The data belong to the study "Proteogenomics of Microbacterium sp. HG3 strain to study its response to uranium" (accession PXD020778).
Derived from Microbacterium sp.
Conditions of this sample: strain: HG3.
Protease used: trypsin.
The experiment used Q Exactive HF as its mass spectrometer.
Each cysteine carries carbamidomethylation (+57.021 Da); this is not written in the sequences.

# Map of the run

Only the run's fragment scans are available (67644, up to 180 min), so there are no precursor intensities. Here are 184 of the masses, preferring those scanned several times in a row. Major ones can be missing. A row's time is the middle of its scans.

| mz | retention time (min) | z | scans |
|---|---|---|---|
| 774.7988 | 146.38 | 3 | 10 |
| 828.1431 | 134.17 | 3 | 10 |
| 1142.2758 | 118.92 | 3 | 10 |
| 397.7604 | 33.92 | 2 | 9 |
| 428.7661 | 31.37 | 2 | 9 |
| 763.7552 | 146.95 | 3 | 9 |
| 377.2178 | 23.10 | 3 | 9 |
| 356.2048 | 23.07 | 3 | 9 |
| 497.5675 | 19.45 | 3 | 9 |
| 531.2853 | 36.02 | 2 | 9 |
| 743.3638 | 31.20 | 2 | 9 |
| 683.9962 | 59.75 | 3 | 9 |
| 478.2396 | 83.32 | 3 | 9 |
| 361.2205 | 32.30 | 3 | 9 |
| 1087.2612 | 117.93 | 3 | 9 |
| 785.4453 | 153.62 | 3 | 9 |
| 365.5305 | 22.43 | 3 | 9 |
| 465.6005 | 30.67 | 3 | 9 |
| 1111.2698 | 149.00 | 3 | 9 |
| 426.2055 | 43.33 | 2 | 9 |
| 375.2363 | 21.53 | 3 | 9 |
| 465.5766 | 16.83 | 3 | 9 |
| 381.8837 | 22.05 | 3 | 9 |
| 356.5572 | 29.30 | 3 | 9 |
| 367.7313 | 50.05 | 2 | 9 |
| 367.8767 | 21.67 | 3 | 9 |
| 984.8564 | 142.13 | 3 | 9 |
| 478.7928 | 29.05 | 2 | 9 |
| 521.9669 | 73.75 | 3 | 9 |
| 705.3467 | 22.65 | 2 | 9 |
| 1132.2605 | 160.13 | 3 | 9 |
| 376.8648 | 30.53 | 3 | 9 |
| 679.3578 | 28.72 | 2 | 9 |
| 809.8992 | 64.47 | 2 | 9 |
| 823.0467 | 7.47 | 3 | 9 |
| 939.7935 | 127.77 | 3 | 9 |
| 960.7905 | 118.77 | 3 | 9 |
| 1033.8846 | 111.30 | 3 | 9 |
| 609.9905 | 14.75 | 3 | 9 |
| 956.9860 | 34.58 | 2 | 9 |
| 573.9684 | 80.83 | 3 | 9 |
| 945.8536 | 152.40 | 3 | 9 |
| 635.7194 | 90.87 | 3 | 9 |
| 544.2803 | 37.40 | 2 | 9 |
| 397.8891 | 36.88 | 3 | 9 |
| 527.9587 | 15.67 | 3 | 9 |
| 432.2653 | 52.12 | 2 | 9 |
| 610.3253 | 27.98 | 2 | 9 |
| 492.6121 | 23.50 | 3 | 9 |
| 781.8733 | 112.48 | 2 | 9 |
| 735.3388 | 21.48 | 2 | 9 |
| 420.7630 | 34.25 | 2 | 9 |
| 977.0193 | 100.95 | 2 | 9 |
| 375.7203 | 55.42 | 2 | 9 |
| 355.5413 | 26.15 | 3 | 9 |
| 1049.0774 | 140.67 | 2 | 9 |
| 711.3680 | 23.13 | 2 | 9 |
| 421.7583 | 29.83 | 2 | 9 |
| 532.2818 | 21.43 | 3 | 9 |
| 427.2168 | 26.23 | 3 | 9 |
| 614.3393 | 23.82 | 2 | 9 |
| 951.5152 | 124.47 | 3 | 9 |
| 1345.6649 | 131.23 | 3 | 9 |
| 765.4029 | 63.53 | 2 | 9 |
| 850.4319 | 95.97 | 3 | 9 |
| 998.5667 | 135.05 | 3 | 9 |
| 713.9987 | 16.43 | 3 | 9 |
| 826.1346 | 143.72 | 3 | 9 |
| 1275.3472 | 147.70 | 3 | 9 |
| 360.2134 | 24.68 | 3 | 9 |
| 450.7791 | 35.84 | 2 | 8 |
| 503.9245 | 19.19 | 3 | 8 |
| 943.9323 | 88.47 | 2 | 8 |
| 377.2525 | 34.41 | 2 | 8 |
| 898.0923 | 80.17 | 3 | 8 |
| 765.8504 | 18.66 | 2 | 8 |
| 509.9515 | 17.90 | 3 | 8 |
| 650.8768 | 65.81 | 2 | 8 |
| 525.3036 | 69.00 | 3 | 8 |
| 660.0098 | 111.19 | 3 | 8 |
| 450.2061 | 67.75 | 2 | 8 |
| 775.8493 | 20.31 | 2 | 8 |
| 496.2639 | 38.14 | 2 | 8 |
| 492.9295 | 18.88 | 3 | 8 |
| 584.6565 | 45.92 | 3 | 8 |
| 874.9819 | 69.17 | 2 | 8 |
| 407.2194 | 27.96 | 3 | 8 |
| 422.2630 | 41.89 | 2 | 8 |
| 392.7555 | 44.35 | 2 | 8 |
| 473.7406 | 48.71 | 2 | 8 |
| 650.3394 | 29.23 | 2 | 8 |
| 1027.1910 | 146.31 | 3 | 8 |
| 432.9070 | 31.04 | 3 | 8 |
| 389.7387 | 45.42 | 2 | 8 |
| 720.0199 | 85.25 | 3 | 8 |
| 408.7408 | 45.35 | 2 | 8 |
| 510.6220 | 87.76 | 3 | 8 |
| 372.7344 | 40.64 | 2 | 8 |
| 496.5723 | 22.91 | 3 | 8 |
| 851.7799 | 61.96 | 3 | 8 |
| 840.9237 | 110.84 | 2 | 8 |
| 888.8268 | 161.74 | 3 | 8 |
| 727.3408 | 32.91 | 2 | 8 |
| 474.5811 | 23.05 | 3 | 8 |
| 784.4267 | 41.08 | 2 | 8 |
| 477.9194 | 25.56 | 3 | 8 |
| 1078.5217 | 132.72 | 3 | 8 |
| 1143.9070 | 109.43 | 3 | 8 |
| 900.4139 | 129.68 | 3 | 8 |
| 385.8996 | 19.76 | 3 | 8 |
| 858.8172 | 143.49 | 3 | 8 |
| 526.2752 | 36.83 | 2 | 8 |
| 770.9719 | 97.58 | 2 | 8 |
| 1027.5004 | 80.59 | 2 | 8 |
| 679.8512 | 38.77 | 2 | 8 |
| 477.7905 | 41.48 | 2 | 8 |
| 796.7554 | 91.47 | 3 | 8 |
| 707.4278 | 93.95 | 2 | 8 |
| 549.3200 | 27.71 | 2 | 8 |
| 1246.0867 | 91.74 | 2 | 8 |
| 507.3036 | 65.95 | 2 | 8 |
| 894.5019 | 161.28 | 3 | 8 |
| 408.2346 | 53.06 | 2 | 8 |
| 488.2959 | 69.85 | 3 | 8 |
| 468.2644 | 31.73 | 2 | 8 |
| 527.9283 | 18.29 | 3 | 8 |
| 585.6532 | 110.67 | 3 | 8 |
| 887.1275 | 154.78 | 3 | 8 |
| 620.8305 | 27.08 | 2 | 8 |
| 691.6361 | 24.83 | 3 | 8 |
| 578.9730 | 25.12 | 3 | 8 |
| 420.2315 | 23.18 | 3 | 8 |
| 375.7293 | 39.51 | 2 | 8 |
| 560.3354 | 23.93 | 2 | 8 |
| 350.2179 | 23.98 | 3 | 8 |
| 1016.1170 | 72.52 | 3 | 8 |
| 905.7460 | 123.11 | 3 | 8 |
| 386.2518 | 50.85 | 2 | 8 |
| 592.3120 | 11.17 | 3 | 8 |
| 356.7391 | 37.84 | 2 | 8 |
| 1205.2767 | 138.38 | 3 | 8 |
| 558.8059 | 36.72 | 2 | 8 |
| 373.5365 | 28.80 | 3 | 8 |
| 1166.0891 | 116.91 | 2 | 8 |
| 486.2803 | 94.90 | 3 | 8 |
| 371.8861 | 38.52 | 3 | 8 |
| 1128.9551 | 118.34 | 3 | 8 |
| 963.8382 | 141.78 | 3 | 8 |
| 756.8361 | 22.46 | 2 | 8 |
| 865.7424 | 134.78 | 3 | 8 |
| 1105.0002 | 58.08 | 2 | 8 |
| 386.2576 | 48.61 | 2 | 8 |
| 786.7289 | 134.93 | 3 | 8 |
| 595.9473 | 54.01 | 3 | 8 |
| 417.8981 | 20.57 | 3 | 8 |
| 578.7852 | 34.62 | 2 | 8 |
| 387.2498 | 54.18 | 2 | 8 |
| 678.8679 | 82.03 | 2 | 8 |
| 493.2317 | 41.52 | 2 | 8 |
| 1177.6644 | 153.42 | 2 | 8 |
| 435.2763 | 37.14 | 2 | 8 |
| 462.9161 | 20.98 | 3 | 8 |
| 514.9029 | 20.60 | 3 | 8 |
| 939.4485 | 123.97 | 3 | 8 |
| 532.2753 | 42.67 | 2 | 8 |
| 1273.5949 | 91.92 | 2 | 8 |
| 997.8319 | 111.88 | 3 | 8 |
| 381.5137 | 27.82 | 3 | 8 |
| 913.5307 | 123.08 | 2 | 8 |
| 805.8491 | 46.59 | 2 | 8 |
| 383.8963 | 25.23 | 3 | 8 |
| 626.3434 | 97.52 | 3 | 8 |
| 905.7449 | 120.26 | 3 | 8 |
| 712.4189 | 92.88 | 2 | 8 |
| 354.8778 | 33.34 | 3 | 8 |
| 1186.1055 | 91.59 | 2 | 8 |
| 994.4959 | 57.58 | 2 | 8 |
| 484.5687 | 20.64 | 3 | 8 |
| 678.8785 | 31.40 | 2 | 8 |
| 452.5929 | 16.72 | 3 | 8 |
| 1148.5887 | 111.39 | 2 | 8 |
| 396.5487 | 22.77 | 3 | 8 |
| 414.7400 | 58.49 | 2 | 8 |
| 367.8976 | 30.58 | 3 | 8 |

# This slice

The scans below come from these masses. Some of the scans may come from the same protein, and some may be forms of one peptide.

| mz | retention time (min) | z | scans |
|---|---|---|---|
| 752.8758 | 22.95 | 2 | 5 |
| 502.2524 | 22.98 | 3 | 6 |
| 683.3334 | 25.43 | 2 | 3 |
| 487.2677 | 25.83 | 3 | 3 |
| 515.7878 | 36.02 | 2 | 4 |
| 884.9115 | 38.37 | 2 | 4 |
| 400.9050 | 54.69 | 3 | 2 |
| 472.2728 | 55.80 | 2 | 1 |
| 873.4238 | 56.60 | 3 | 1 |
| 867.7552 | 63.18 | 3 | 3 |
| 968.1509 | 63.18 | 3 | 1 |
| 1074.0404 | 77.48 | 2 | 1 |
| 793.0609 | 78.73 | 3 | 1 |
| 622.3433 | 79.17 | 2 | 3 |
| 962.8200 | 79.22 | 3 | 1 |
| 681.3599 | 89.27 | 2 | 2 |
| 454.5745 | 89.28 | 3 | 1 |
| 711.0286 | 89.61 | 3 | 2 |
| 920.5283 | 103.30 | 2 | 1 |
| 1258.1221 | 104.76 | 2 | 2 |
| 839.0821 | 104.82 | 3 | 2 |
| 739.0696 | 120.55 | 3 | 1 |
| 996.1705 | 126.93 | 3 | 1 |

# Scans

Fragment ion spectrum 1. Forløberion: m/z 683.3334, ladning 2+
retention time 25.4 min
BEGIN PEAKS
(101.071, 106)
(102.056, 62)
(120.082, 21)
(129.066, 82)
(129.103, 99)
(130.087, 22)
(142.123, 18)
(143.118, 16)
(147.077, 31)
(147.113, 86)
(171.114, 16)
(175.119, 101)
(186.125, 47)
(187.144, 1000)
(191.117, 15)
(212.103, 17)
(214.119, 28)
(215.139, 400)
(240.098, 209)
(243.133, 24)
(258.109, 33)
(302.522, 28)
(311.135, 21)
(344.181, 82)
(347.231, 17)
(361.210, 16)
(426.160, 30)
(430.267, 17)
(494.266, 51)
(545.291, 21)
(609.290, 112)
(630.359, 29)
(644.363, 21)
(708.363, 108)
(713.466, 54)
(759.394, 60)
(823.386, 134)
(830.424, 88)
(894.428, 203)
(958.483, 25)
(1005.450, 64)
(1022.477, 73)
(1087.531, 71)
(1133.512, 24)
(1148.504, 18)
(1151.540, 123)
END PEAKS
Marked peaks:
y1 +K	147.113
y3 +TV	347.231
y4 +M[Oxidation]	494.266
y5 +D	609.290
y6 +V	708.363
y7 +D	823.386
y8 +A	894.428
y9 +Q	1022.477
y10 +E	1151.540
b2 +TL	215.139
b3 +E	344.181
y1-H2O	129.103
y1-NH3	130.087
y4-CH4SO	430.267
y5-CH4SO	545.291
y6-CH4SO	644.363
y7-CH4SO	759.394
y8-CH4SO	830.424
y9-CH4SO	958.483
y9-NH3	1005.450
y10-CH4SO	1087.531
y10-H2O	1133.512
a2	187.144
internal EQ-H2O	240.098
internal LE	243.133
internal EQ	258.109
imm(Q)	101.071
imm(E)	102.056
Interpretation: TLEQADVDM[Oxidation]TVK
Confidence in the match: high
Protein: SseB family protein (PWF71_04705, A0AAJ5VD23, Microbacterium maritypicum)

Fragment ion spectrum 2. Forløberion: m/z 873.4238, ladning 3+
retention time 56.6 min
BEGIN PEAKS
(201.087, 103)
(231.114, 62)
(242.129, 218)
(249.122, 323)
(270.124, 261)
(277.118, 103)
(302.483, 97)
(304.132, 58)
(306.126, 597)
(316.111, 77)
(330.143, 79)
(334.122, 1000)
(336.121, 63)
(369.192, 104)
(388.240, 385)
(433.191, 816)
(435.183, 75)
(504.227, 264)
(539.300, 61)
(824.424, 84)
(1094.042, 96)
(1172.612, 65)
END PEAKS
Marked peaks:
y3 +GRR	388.240
b2 +M[Oxidation]W	334.122
b3 +V	433.191
b4 +A	504.227
b2-CH4SO	270.124
b2-H2O	316.111
b3-CH4SO	369.192
b5-CH4SO	539.300
a2	306.126
internal AE	201.087
Interpretation: M[Oxidation]WVAVNDGSGGGPVGIAEAQTTDGRR with an M+1 precursor
Confidence in the match: low
Protein: SseB family protein (PWF71_04705, A0AAJ5VD23, Microbacterium maritypicum), if the peptide is right

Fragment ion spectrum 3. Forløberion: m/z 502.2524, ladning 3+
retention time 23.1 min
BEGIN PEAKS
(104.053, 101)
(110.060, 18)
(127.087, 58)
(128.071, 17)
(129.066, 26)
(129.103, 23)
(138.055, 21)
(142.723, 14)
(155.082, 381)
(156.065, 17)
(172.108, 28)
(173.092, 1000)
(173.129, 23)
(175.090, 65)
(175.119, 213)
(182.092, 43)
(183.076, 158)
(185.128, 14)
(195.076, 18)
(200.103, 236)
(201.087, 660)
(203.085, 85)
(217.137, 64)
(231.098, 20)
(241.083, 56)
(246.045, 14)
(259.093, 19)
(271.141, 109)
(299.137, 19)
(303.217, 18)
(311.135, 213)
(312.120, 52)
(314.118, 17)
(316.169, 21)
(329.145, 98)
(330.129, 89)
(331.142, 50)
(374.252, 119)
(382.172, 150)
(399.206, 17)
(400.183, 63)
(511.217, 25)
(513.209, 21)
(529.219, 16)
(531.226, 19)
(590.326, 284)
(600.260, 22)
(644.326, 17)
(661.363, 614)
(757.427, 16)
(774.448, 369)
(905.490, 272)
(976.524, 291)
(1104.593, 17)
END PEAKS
Marked peaks:
y1 +R	175.119
y2 +K	303.217
y3 +A	374.252
y5 +SE	590.326
y6 +A	661.363
y7 +I	774.448
y8 +M	905.490
y9 +A	976.524
y10 +Q	1104.593
b2 +AE	201.087
b3 +E	330.129
b6 +AQA	600.260
y7-NH3	757.427
b2-H2O	183.076
b3-H2O	312.120
b5-H2O	511.217
a2	173.092
internal AQ-CO	172.108
internal AM-CO	175.090
internal IA	185.128
internal AQ	200.103
internal AM	203.085
internal EE-CO	231.098
internal EE-H2O	241.083
internal EE	259.093
internal AQA	271.141
internal EAQ-H2O	311.135
internal AMI	316.169
internal EAQ	329.145
internal QAM	331.142
internal EAQA	400.183
imm(M)	104.053
Interpretation: AEEAQAMIASEAKR
Confidence in the match: high

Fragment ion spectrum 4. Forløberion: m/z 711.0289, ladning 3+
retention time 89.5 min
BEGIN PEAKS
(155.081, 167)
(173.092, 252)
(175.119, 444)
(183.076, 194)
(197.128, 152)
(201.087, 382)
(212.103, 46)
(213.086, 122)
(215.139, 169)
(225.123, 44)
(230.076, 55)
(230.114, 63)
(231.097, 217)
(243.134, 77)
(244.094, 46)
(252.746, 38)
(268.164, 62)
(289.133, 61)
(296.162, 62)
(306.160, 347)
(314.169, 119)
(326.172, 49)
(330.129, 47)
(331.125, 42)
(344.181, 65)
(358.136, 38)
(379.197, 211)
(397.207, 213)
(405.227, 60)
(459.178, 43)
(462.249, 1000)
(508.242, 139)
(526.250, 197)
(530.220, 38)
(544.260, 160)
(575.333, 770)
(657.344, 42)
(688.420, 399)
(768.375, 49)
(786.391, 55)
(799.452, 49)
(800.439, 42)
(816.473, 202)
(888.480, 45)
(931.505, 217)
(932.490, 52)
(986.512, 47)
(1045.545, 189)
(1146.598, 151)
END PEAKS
Marked peaks:
y1 +R	175.119
y2 +M	306.160
y3 +V	405.227
y4 +G	462.249
y5 +L	575.333
y6 +L	688.420
y7 +Q	816.473
y8 +D	931.505
y9 +N	1045.545
y10 +T	1146.598
b2 +EA	201.087
b3 +L	314.169
b5 +TE	544.260
b6 +I	657.344
b7 +E	786.391
y2-NH3	289.133
y7-NH3	799.452
b2-H2O	183.076
b3-H2O	296.162
b4-H2O	397.207
b5-H2O	526.250
b7-H2O	768.375
a2	173.092
internal LT-H2O	197.128
internal GAT-H2O	212.103
internal TE-H2O	213.086
internal LT	215.139
internal EI-H2O	225.123
internal ND	230.076
internal GAT	230.114
internal TE	231.097
internal EI	243.134
internal DQ	244.094
internal LTE-H2O	326.172
internal TND	331.125
internal LTE	344.181
internal NDQ	358.136
Interpretation: EALTEIEAGATNDQLLGVMR
Confidence in the match: high
Protein: SseB family protein (PWF71_04705, A0AAJ5VD23, Microbacterium maritypicum)

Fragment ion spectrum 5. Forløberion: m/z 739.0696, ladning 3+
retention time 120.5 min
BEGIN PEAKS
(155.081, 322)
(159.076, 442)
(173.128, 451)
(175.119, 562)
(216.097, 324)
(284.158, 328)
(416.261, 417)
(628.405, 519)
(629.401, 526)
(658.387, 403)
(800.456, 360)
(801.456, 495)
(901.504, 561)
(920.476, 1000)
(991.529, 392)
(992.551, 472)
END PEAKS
Marked peaks:
y1 +R	175.119
y4 +GAL	416.261
y6 +LE	658.387
y8 +FD	920.476
internal PG	155.081
Interpretation: LPGVTVNEISLTAFDLEGALR
Confidence in the match: fairly high

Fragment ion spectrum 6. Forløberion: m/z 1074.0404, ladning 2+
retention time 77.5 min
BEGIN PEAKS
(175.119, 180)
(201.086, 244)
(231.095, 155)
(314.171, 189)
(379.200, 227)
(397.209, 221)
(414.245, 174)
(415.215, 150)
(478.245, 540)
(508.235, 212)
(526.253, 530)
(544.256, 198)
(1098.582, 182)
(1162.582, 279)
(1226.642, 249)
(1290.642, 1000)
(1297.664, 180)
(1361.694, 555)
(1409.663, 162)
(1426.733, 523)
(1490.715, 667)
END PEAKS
Compared with scan 4, this peptide measures about 16.00 Da heavier. Shared peaks include that scan's b2, b3, b5 and y1. Shifted by that mass: that scan's y4 to 478.245, y10 to 1162.582.
Marked peaks:
y1 +R	175.119
y4 +GVM[Oxidation]	478.245
y10	1162.582
y12 +GA	1290.642
y13 +A	1361.694
y14 +E	1490.715
b2 +EA	201.086
b3 +L	314.171
b4 +T	415.215
b5 +E	544.256
y4-CH4SO	414.245
y10-CH4SO	1098.582
y12-CH4SO	1226.642
b4-H2O	397.209
b5-H2O	526.253
internal TE	231.095
Interpretation: EALTEIEAGATNDQLLGVM[Oxidation]R
Confidence in the match: high
Protein: SseB family protein (PWF71_04705, A0AAJ5VD23, Microbacterium maritypicum)

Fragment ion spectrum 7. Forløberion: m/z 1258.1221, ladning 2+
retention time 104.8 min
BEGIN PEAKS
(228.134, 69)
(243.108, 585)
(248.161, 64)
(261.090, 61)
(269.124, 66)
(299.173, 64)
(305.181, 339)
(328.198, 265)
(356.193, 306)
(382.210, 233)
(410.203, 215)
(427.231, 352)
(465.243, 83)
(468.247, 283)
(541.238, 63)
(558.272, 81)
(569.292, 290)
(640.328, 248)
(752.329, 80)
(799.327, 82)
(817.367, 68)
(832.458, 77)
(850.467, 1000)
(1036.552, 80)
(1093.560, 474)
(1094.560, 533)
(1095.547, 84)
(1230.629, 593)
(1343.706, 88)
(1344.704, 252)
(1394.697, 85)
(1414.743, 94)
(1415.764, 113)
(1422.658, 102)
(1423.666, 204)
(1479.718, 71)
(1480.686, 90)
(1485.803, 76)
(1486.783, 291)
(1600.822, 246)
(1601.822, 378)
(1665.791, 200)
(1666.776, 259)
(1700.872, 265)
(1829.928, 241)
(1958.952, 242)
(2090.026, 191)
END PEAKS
Marked peaks:
y2 +TK	248.161
y3 +G	305.181
y4 +Y	468.247
y5 +T	569.292
y6 +A	640.328
y8 +PL	850.467
y9 +W	1036.552
y10 +G	1093.560
y11 +H	1230.629
y12 +I	1343.706
y13 +A	1414.743
y14 +A	1485.803
y15 +D	1600.822
b3 +GAN	243.108
b4 +L	356.193
b5 +A	427.231
b6 +M	558.272
b14	1422.658
b15 +G	1479.718
b16 +W	1665.791
y8-H2O	832.458
b5-NH3	410.203
b6-NH3	541.238
b8-NH3	799.327
a4	328.198
internal NL	228.134
internal ME	261.090
internal ANL	299.173
y10 isotope	1094.560
y15 isotope	1601.822
Interpretation: GANLAMEEVDAAIHGWPLATYGTK
Confidence in the match: high

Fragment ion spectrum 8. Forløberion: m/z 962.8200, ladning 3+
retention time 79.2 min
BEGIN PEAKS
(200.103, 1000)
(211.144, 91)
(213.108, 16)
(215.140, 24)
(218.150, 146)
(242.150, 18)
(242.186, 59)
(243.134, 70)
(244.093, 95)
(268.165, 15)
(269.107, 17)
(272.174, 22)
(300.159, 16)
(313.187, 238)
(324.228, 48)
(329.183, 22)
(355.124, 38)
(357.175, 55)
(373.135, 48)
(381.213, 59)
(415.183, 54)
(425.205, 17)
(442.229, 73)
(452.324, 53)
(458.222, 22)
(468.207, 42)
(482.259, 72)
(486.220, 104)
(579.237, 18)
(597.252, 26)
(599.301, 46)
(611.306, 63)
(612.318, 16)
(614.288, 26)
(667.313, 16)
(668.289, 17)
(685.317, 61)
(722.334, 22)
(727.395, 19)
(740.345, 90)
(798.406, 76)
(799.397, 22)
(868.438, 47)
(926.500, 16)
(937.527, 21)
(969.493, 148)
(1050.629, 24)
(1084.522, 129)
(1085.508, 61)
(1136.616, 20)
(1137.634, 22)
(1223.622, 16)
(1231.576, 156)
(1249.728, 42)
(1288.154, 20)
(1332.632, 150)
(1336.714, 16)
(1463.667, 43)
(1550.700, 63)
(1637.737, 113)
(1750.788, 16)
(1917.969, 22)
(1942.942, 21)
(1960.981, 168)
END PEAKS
Marked peaks:
y2 +AK	218.150
y3 +Y	381.213
y4 +T	482.259
y5 +E	611.306
y6 +E	740.345
y7 +K	868.438
y8 +T	969.493
y9 +D	1084.522
y10 +F	1231.576
y11 +T	1332.632
y12 +M	1463.667
y13 +S	1550.700
y14 +S	1637.737
y15 +I	1750.788
y17 +PL	1960.981
b2 +AQ	200.103
b3 +L	313.187
b4 +E	442.229
b6 +GD	614.288
b7 +A	685.317
b8 +L	798.406
b9 +K	926.500
b11 +PL	1136.616
b12 +I	1249.728
b18	1917.969
y6-H2O	722.334
y17-H2O	1942.942
b4-NH3	425.205
b6-NH3	597.252
b7-H2O	667.313
b7-NH3	668.289
internal PL	211.144
internal LE-CO	215.140
internal QL	242.150
internal LK	242.186
internal LE	243.134
internal GDA	244.093
internal PLI	324.228
internal GDAL	357.175
internal EGDA	373.135
internal LEGD	415.183
internal LKPL	452.324
Interpretation: AQLEGDALKPLISSMTFDTKEETYAK
Confidence in the match: high
Protein: Permease-like cell division protein FtsX (ftsX, A0ACD4B9I1, Microbacterium maritypicum)

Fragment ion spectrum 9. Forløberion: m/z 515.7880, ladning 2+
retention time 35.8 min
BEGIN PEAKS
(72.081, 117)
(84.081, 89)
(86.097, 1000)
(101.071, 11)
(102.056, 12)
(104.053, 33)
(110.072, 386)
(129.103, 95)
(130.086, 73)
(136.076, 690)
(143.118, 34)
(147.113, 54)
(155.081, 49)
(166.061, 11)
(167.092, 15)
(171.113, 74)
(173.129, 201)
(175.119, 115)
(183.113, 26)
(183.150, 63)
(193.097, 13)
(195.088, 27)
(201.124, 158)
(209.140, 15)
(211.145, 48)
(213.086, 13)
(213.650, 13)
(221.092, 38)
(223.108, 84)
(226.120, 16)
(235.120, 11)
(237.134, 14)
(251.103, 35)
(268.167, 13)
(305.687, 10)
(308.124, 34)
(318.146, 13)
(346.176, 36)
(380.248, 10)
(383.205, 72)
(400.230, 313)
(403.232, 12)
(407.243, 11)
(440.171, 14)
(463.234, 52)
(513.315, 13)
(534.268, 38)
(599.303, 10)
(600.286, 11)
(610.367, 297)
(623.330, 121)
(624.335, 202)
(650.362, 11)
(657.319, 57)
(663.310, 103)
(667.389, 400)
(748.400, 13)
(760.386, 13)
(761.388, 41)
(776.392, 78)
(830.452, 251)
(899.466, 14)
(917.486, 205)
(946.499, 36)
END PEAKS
Marked peaks:
y1 +R	175.119
y3 +PQ	400.230
y4 +L	513.315
y5 +P	610.367
y5²⁺	305.687
y6 +G	667.389
y7 +Y	830.452
y8 +S	917.486
b2 +IS	201.124
y3-NH3	383.205
y6-NH3	650.362
y8-H2O	899.466
b2-H2O	183.113
b3-H2O	346.176
a2	173.129
internal GP	155.081
internal PL-CO	183.150
internal YG-CO	193.097
internal PL	211.145
internal YG	221.092
internal SY-CO	223.108
internal PQ	226.120
internal SY	251.103
internal GPL	268.167
internal SYG	308.124
internal YGP	318.146
imm(L/I)	86.097
imm(Q)	101.071
imm(Y)	136.076
Interpretation: ISYGPLPQR
Confidence in the match: high
Protein: Isocitrate lyase/phosphoenolpyruvate mutase family protein (PWF71_09870, A0AAJ5SH37, Microbacterium maritypicum)

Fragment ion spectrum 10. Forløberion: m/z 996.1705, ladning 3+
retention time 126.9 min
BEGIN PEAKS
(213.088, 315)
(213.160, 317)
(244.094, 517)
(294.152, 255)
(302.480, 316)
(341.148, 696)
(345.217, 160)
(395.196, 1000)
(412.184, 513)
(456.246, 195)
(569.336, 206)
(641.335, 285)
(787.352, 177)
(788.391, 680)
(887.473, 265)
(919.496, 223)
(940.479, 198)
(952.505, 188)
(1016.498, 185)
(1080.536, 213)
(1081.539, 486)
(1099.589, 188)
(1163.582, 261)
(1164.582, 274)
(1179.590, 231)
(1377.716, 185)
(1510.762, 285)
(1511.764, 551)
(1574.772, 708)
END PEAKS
Marked peaks:
y2 +M[Oxidation]K	294.152
y3 +T	395.196
y5 +FV	641.335
y6 +F	788.391
y7 +V	887.473
y8 +E	1016.498
y9 +F	1163.582
y13	1574.772
b2 +LV	213.160
b4 +DQ	456.246
b5 +L	569.336
b9	940.479
y9-CH4SO	1099.589
y13-CH4SO	1510.762
b11-H2O	1080.536
b12-H2O	1179.590
internal PD	213.088
internal DQ	244.094
internal PDQ	341.148
internal PDQA	412.184
b11-H2O isotope	1081.539
y9 isotope	1164.582
y13-CH4SO isotope	1511.764
Interpretation: LVDQLGADQASVLTPDQAFEVFFVTM[Oxidation]K with an M+1 precursor
Confidence in the match: fairly high
Protein: Permease-like cell division protein FtsX (ftsX, A0ACD4B9I1, Microbacterium maritypicum)

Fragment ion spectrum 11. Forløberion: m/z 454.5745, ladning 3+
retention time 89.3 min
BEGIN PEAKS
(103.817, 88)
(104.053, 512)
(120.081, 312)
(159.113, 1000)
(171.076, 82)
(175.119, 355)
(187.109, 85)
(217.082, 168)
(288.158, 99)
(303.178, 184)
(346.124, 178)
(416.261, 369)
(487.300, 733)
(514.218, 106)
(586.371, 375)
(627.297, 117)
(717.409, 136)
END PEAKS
Marked peaks:
y1 +R	175.119
y2 +Q	303.178
y3 +L	416.261
y4 +A	487.300
y5 +V	586.371
y6 +M	717.409
b2 +SV	187.109
b3 +T	288.158
b5-H2O	514.218
b6-H2O	627.297
a2	159.113
internal TD	217.082
internal TDE	346.124
imm(M)	104.053
Interpretation: SVTDEIMVALQR
Confidence in the match: high
Protein: 1-acyl-sn-glycerol-3-phosphate acyltransferase (NMQ05_07100, A0ACD4BAP8, Microbacterium maritypicum)

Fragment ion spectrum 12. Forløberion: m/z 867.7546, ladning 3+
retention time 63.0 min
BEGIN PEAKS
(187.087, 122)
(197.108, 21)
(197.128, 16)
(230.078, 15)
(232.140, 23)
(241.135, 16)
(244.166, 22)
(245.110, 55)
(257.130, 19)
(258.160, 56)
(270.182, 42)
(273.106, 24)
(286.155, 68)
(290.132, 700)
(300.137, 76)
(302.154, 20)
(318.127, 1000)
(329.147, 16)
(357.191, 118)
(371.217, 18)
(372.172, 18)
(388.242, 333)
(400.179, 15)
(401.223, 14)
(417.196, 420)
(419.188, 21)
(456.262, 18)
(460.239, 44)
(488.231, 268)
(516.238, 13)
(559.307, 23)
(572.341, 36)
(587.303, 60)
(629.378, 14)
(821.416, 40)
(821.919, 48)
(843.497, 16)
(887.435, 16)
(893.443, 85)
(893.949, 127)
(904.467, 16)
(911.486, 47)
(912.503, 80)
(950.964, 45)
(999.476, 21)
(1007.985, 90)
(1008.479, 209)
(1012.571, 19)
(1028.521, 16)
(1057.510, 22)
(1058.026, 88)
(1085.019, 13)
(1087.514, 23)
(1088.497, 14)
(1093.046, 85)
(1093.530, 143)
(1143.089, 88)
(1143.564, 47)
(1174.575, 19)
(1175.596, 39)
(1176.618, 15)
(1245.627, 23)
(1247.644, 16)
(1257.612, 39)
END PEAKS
Marked peaks:
y3 +GRR	388.242
y8	904.467
y17²⁺	821.416
y19²⁺ +GS	893.443
y20²⁺ +D	950.964
y21²⁺ +N	1007.985
y22²⁺ +V	1057.510
y23²⁺ +A	1093.046
b2 +MW	318.127
b3 +V	417.196
b4 +A	488.231
b5 +V	587.303
y3-NH3	371.217
y8-NH3	887.435
y10-NH3	1087.514
y12-NH3	1257.612
y21-NH3²⁺	999.476
a2	290.132
a4	460.239
a5	559.307
internal PV	197.128
internal ND	230.078
internal WV-CO	258.160
internal VAV	270.182
internal WV	286.155
internal VND	329.147
internal WVA	357.191
internal WVAV	456.262
y17²⁺ isotope	821.919
y19²⁺ isotope	893.949
y21²⁺ isotope	1008.479
Interpretation: MWVAVNDGSGGGPVGIAEAQTTDGRR
Confidence in the match: fairly high
Protein: SseB family protein (PWF71_04705, A0AAJ5VD23, Microbacterium maritypicum)

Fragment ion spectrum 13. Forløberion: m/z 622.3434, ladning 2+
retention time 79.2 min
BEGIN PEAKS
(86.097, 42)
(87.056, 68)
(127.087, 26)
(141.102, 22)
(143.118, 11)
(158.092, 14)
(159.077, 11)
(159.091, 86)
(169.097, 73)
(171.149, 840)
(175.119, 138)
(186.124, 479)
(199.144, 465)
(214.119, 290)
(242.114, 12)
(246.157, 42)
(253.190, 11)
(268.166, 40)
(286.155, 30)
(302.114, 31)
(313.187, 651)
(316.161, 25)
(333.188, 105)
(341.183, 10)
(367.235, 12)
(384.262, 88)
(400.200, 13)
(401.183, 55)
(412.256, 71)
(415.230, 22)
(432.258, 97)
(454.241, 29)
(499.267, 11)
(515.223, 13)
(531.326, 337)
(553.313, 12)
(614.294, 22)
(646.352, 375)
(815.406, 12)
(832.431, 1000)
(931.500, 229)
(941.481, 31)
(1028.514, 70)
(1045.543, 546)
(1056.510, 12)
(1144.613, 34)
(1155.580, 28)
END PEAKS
Marked peaks:
y1 +R	175.119
y2 +A	246.157
y3 +S	333.188
y4 +V	432.258
y5 +V	531.326
y6 +D	646.352
y7 +W	832.431
y8 +V	931.500
y9 +N	1045.543
y10 +V	1144.613
b2 +VV	199.144
b3 +N	313.187
b4 +V	412.256
y1-NH3	158.092
y3-NH3	316.161
y4-NH3	415.230
y7-NH3	815.406
y9-NH3	1028.514
a2	171.149
a4	384.262
internal SA	159.077
internal VN-CO	186.124
internal VN	214.119
internal VW	286.155
internal WD	302.114
internal NVW	400.200
internal VWD	401.183
internal VNVW	499.267
internal NVWD	515.223
imm(N)	87.056
imm(W)	159.091
Interpretation: VVNVWDVVSAR
Confidence in the match: high
Protein: Isocitrate lyase/phosphoenolpyruvate mutase family protein (PWF71_09870, A0AAJ5SH37, Microbacterium maritypicum)

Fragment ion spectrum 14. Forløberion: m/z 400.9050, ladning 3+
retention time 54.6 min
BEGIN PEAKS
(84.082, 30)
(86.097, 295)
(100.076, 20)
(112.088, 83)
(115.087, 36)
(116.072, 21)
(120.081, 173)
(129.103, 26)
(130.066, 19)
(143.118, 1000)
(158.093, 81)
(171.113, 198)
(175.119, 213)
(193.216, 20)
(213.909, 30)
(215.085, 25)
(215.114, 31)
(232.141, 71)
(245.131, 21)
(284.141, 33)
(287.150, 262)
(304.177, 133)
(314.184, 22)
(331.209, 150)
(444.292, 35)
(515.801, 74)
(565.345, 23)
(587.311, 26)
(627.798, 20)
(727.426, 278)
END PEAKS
Marked peaks:
y1 +R	175.119
y2 +G	232.141
y3 +V	331.209
y4 +I	444.292
y6 +PW	727.426
y8²⁺ +FR	515.801
b2 +AV	171.113
y1-NH3	158.093
y2-NH3	215.114
y3-NH3	314.184
a2	143.118
internal PW	284.141
internal FR	304.177
internal FRPW	587.311
imm(L/I)	86.097
imm(R-NH3)	112.088
imm(F)	120.081
Interpretation: AVFRPWIVGR
Confidence in the match: medium
Competing matches: AVFRPWLVGR, very low; GIFRPWIVGR, very low
Protein: 1-acyl-sn-glycerol-3-phosphate acyltransferase (NMQ05_07100, A0ACD4BAP8, Microbacterium maritypicum)

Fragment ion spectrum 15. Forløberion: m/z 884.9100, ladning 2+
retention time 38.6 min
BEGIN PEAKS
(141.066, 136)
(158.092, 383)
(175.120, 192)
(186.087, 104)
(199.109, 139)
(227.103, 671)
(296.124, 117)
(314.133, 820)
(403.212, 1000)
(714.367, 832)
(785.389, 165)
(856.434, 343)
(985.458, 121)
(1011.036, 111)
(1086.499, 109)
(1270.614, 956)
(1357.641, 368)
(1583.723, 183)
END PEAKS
Marked peaks:
y1 +R	175.120
y3 +PM	403.212
y6 +PVD	714.367
y7 +A	785.389
y8 +A	856.434
y9 +E	985.458
y12 +PST	1270.614
y13 +S	1357.641
y15 +PE	1583.723
b2 +NA	186.087
a2	158.092
internal PE-CO	199.109
internal PE	227.103
internal PES-H2O	296.124
internal PES	314.133
Interpretation: NAPESPSTEAAPVDPMR
Confidence in the match: high

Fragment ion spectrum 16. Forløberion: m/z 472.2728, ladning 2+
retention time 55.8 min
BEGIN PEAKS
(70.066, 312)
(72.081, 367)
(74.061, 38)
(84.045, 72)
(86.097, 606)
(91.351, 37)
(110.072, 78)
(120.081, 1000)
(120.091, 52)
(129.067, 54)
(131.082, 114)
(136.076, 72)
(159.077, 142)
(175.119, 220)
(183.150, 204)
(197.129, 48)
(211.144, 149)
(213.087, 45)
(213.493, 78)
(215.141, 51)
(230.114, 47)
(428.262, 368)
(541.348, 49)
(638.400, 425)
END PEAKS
Marked peaks:
y1 +R	175.119
y4 +PVG	428.262
y5 +L	541.348
y6 +P	638.400
b2 +SA	159.077
a2	131.082
internal PL-CO	183.150
internal PV	197.129
internal PL	211.144
imm(P)	70.066
imm(V)	72.081
imm(L/I)	86.097
imm(F)	120.081
Interpretation: SAFPLPVGR
Confidence in the match: high

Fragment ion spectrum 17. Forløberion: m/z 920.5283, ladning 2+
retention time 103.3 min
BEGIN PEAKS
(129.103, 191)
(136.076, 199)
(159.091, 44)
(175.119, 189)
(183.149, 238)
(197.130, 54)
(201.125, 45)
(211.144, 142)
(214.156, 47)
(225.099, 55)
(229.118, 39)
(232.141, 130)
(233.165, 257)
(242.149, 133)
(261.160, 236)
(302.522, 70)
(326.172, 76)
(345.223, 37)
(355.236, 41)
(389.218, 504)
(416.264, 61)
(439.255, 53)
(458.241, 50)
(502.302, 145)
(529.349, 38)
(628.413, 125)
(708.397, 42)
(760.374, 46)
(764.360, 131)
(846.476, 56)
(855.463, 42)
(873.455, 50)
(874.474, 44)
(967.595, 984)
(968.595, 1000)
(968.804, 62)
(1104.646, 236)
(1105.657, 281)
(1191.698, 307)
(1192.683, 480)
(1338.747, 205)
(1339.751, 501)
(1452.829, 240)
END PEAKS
Marked peaks:
y1 +R	175.119
y2 +G	232.141
y3 +L	345.223
y4 +A	416.264
y5 +I	529.349
y6 +V	628.413
y9 +PLE	967.595
y10 +H	1104.646
y11 +S	1191.698
y12 +F	1338.747
b2 +FL	261.160
b3 +Q	389.218
b4 +L	502.302
b7 +FSH	873.455
b7-H2O	855.463
a2	233.165
internal PL-CO	183.149
internal EV-CO	201.125
internal PL	211.144
internal LQ-CO	214.156
internal SH	225.099
internal EV	229.118
internal LQ	242.149
internal LQL	355.236
internal PLEV	439.255
y9 isotope	968.595
y10 isotope	1105.657
Interpretation: FLQLFSHPLEVIALGR
Confidence in the match: high
Protein: SseB family protein (PWF71_04705, A0AAJ5VD23, Microbacterium maritypicum)

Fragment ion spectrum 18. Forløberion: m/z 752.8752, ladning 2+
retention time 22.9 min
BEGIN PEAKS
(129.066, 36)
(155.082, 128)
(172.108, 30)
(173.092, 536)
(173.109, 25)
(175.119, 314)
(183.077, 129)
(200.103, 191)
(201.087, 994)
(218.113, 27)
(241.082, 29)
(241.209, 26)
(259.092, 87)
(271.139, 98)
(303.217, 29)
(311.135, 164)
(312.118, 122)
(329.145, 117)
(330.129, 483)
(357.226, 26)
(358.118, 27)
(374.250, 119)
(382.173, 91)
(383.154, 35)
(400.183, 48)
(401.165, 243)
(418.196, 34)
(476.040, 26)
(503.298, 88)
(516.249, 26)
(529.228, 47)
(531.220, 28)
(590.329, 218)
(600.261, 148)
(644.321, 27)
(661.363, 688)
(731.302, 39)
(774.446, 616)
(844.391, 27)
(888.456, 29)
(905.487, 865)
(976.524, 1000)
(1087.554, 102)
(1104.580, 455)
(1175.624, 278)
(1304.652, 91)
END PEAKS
Same neutral mass as scan 3, in a different charge state and at about the same time. The peaks in common include scan 3's y2, y3, y5, y6, y7, y8, y9 and y10.
Marked peaks:
y1 +R	175.119
y2 +K	303.217
y3 +A	374.250
y4 +E	503.298
y5 +S	590.329
y6 +A	661.363
y7 +I	774.446
y8 +M	905.487
y9 +A	976.524
y10 +Q	1104.580
y11 +A	1175.624
y12 +E	1304.652
b2 +AE	201.087
b3 +E	330.129
b4 +A	401.165
b5 +Q	529.228
b6 +A	600.261
b7 +M	731.302
b8 +I	844.391
y3-NH3	357.226
y8-NH3	888.456
y10-NH3	1087.554
y12-NH3²⁺	644.321
b2-H2O	183.077
b3-H2O	312.118
b4-H2O	383.154
a2	173.092
internal AQ-CO	172.108
internal AQ	200.103
internal EE-H2O	241.082
internal EE	259.092
internal AQA	271.139
internal EAQ-H2O	311.135
internal EAQ	329.145
internal EAQA	400.183
Interpretation: AEEAQAMIASEAKR
Confidence in the match: high

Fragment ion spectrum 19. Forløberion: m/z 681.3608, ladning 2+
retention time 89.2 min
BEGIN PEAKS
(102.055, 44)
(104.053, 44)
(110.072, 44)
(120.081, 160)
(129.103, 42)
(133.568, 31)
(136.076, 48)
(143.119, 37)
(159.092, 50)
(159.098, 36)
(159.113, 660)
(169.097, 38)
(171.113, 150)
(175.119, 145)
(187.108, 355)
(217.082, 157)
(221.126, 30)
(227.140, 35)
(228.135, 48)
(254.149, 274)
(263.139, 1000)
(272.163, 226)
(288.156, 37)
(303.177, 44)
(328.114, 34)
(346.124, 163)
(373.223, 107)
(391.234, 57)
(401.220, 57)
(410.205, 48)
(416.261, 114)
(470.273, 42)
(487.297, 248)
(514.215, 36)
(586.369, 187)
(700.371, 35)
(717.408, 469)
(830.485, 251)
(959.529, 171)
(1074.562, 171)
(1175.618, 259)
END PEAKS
Same neutral mass as scan 11, at another charge and at about the same time. Shared peaks include scan 11's b2, b3, y1, y2, y3, y4, y5 and y6.
Marked peaks:
y1 +R	175.119
y2 +Q	303.177
y3 +L	416.261
y4 +A	487.297
y5 +V	586.369
y6 +M	717.408
y7 +I	830.485
y8 +E	959.529
y9 +D	1074.562
y10 +T	1175.618
b2 +SV	187.108
b3 +T	288.156
y4-NH3	470.273
y6-NH3	700.371
b2-H2O	169.097
b5-H2O	514.215
a2	159.113
internal VA-CO	143.119
internal VA	171.113
internal TD	217.082
internal TDE-H2O	328.114
internal TDE	346.124
imm(E)	102.055
imm(M)	104.053
Interpretation: SVTDEIMVALQR
Confidence in the match: high
Protein: 1-acyl-sn-glycerol-3-phosphate acyltransferase (NMQ05_07100, A0ACD4BAP8, Microbacterium maritypicum)

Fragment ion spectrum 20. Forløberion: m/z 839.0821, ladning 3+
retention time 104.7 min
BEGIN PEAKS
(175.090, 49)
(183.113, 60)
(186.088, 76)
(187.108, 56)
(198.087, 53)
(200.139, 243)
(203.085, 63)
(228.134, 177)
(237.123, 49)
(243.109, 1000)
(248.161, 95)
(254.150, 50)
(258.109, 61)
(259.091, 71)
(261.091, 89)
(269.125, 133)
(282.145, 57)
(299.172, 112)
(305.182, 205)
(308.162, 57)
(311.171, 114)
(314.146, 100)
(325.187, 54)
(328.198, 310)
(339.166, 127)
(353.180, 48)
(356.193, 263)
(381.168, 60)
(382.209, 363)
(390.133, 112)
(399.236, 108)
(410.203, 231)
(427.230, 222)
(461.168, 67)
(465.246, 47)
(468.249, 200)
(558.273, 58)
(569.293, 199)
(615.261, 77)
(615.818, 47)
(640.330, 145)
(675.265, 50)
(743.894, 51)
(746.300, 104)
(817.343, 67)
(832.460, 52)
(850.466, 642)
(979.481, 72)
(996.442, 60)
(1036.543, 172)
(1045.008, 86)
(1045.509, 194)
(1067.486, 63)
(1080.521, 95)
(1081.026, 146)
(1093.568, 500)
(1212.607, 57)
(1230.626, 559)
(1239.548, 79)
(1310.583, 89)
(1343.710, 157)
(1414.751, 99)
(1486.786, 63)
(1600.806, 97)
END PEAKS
Same neutral mass as scan 7, at another charge and at about the same time. Shared peaks include that scan's y6, y8, y9, y10, y11, y12, y13 and y15.
Marked peaks:
y2 +TK	248.161
y3 +G	305.182
y4 +Y	468.249
y5 +T	569.293
y6 +A	640.330
y8 +PL	850.466
y9 +W	1036.543
y10 +G	1093.568
y11 +H	1230.626
y11²⁺	615.818
y12 +I	1343.710
y13 +A	1414.751
y15 +DA	1600.806
y18²⁺ +EEV	979.481
y19²⁺ +M	1045.008
y20²⁺ +A	1080.521
b3 +GAN	243.109
b4 +L	356.193
b5 +A	427.230
b6 +M	558.273
y8-H2O	832.460
y11-H2O	1212.607
b4-NH3	339.166
b5-NH3	410.203
a4	328.198
a5	399.236
internal AM-CO	175.090
internal AN	186.088
internal NL-CO	200.139
internal AM	203.085
internal NL	228.134
internal DAA	258.109
internal EE	259.091
internal ME	261.091
internal ANL	299.172
internal HGW	381.168
internal MEE	390.133
internal AMEE	461.168
y19²⁺ isotope	1045.509
y20²⁺ isotope	1081.026
Interpretation: GANLAMEEVDAAIHGWPLATYGTK
Confidence in the match: high

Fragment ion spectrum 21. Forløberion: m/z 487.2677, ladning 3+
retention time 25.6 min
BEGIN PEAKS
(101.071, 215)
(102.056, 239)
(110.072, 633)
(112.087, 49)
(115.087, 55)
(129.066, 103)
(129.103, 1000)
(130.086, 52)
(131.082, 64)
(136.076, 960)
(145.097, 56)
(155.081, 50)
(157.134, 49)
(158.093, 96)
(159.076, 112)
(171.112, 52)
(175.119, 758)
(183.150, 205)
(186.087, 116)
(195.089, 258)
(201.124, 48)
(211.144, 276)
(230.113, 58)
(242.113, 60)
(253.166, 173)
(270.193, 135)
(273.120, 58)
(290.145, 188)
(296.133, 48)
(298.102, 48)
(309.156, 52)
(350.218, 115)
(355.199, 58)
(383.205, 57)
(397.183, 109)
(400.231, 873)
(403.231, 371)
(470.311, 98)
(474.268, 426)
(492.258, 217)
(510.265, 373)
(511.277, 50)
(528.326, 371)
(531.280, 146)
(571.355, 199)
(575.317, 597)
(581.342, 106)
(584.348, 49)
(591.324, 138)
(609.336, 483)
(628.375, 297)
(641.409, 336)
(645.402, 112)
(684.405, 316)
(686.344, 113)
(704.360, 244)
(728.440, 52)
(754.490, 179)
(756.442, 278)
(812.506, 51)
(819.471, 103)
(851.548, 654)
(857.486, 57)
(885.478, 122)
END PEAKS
Marked peaks:
y1 +R	175.119
y2 +D	290.145
y3 +L	403.231
y4 +A	474.268
y5 +T	575.317
y6 +E	704.360
b2 +IR	270.193
b4 +LS	470.311
b5 +T	571.355
b6 +G	628.375
b7 +Q	756.442
b8 +E	885.478
y1-NH3	158.093
y2-NH3	273.120
y6-H2O	686.344
b2-NH3	253.166
a7	728.440
a8	857.486
imm(Q)	101.071
imm(E)	102.056
imm(R-NH3)	112.087
Interpretation: IRLSTGQETALDR
Confidence in the match: high
Likely also present: HGTTIVPLIKPGAR (3+), giving b2 195.089, b4 397.183, y4 400.231, b5 510.265, y5 528.326, b6 609.336, y6 641.409, y7 754.490, b8 819.471, y8 851.548

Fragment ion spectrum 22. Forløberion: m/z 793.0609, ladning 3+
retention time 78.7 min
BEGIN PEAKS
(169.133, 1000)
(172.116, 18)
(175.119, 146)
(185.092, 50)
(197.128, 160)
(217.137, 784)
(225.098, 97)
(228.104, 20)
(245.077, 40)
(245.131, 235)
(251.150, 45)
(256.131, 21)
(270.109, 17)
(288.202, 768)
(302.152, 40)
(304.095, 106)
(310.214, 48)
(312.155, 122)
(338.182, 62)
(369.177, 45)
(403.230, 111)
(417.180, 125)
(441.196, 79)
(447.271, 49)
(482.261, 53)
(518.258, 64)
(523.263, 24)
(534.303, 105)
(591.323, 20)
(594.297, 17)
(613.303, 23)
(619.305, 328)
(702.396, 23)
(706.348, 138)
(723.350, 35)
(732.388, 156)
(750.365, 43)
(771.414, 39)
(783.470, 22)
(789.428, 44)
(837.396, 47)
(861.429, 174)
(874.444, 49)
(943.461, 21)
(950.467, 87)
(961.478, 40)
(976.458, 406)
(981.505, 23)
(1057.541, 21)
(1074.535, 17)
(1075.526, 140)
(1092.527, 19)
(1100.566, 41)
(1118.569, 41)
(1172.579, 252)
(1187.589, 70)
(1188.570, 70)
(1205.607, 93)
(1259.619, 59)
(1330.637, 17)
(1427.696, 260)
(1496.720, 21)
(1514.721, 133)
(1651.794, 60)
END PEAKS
Marked peaks:
y1 +R	175.119
y8	976.458
y9 +V	1075.526
y10 +P	1172.579
y11 +S	1259.619
y12 +A	1330.637
y13 +P	1427.696
y14 +S	1514.721
y15 +H	1651.794
b2 +IM	245.131
b3 +G	302.152
b4 +D	417.180
b6 +PV	613.303
b9 +LHS	950.467
b11 +PA	1118.569
b12 +S	1205.607
y14-H2O	1496.720
b11-H2O	1100.566
b12-H2O	1187.589
b12-H2O²⁺	594.297
a2	217.137
internal PV-CO	169.133
internal SP	185.092
internal PV	197.128
internal HS	225.098
internal LH	251.150
internal SPA	256.131
internal GDP	270.109
internal MGD	304.095
internal PVL	310.214
internal DPV	312.155
internal LHS	338.182
internal GDPV	369.177
internal PVLH	447.271
internal PVLHS	534.303
Interpretation: IMGDPVLHSPASPVEEITDDVR
Confidence in the match: high
Protein: a variant or close relative of Peptide deformylase (def, A0ACD4BAC2, Microbacterium maritypicum)

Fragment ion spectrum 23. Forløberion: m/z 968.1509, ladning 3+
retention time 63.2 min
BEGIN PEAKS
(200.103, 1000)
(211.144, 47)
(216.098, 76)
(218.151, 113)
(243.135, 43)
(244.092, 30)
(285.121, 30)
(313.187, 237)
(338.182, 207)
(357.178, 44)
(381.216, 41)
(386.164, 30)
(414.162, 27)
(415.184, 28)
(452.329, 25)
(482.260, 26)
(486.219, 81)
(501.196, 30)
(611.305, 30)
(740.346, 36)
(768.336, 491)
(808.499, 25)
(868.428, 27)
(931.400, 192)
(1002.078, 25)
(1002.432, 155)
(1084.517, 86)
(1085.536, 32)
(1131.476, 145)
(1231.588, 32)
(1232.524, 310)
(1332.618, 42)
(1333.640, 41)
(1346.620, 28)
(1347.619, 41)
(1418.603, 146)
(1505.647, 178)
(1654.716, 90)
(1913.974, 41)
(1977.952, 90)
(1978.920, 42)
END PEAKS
Against scan 8, this peptide measures about 15.99 Da heavier. Shared peaks include that scan's y2, y3, y4, y5, y6, y9, y10 and y11.
Marked peaks:
y2 +AK	218.151
y3 +Y	381.216
y4 +T	482.260
y5 +E	611.305
y6 +E	740.346
y9 +DTK	1084.517
y10 +F	1231.588
y11 +T	1332.618
b2 +AQ	200.103
b3 +L	313.187
internal GDA	244.092
internal GDAL	357.178
internal LEGD	415.184
Interpretation: AQLEGDALKPLISSM[Oxidation]TFDTKEETYAK
Confidence in the match: fairly high
Protein: Permease-like cell division protein FtsX (ftsX, A0ACD4B9I1, Microbacterium maritypicum)
Likely also present: ESSQSWTEAYPSMDYR (2+), giving y2 338.182, y6 768.336, y7 931.400, y8 1002.432, y9 1131.476, y10 1232.524, y11 1418.603, y12 1505.647

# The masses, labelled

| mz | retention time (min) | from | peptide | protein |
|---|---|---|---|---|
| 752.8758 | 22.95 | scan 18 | AEEAQAMIASEAKR | - |
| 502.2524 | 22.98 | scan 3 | AEEAQAMIASEAKR | - |
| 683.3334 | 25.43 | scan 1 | TLEQADVDM[Oxidation]TVK | SseB family protein (A0AAJ5VD23) |
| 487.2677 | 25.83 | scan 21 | IRLSTGQETALDR | - |
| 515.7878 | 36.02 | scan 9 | ISYGPLPQR | Isocitrate lyase/phosphoenolpyruvate mutase family protein (A0AAJ5SH37) |
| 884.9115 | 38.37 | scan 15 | NAPESPSTEAAPVDPMR | - |
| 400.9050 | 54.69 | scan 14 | AVFRPWIVGR (I or L uncertain) | 1-acyl-sn-glycerol-3-phosphate acyltransferase (A0ACD4BAP8) |
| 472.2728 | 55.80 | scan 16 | SAFPLPVGR | - |
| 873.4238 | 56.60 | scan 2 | M[Oxidation]WVAVNDGSGGGPVGIAEAQTTDGRR with an M+1 precursor (uncertain) | SseB family protein (A0AAJ5VD23), if the peptide is right |
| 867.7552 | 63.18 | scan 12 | MWVAVNDGSGGGPVGIAEAQTTDGRR | SseB family protein (A0AAJ5VD23) |
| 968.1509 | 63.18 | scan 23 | AQLEGDALKPLISSM[Oxidation]TFDTKEETYAK | ftsX |
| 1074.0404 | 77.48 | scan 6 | EALTEIEAGATNDQLLGVM[Oxidation]R | SseB family protein (A0AAJ5VD23) |
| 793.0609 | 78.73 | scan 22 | IMGDPVLHSPASPVEEITDDVR | a variant or close relative of def |
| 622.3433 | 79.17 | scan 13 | VVNVWDVVSAR | Isocitrate lyase/phosphoenolpyruvate mutase family protein (A0AAJ5SH37) |
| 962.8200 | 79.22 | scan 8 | AQLEGDALKPLISSMTFDTKEETYAK | ftsX |
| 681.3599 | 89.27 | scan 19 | SVTDEIMVALQR | 1-acyl-sn-glycerol-3-phosphate acyltransferase (A0ACD4BAP8) |
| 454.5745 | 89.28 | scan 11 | SVTDEIMVALQR | 1-acyl-sn-glycerol-3-phosphate acyltransferase (A0ACD4BAP8) |
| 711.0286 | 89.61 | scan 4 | EALTEIEAGATNDQLLGVMR | SseB family protein (A0AAJ5VD23) |
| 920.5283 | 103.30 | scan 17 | FLQLFSHPLEVIALGR | SseB family protein (A0AAJ5VD23) |
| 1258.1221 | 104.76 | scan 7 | GANLAMEEVDAAIHGWPLATYGTK | - |
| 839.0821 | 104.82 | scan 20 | GANLAMEEVDAAIHGWPLATYGTK | - |
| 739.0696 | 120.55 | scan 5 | LPGVTVNEISLTAFDLEGALR | - |
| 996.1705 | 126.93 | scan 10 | LVDQLGADQASVLTPDQAFEVFFVTM[Oxidation]K with an M+1 precursor | ftsX |

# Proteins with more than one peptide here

- Scans 1, 4, 6, 12 and 17: 4 peptides of SseB family protein (PWF71_04705, A0AAJ5VD23, Microbacterium maritypicum). These scans cover residues 133-152, 256-267 and 291-332 of its 385 residues. Scan 2 may belong here too.
- Scans 8, 10 and 23: 2 peptides of Permease-like cell division protein FtsX (ftsX, A0ACD4B9I1, Microbacterium maritypicum). These scans cover residues 87-139 of its 304 residues.
- Scans 9 and 13: 2 peptides of Isocitrate lyase/phosphoenolpyruvate mutase family protein (PWF71_09870, A0AAJ5SH37, Microbacterium maritypicum). These scans cover residues 22-32 and 221-229 of its 256 residues.
- Scans 11, 14 and 19: 2 peptides of 1-acyl-sn-glycerol-3-phosphate acyltransferase (NMQ05_07100, A0ACD4BAP8, Microbacterium maritypicum). These scans cover residues 17-26 and 195-206 of its 229 residues.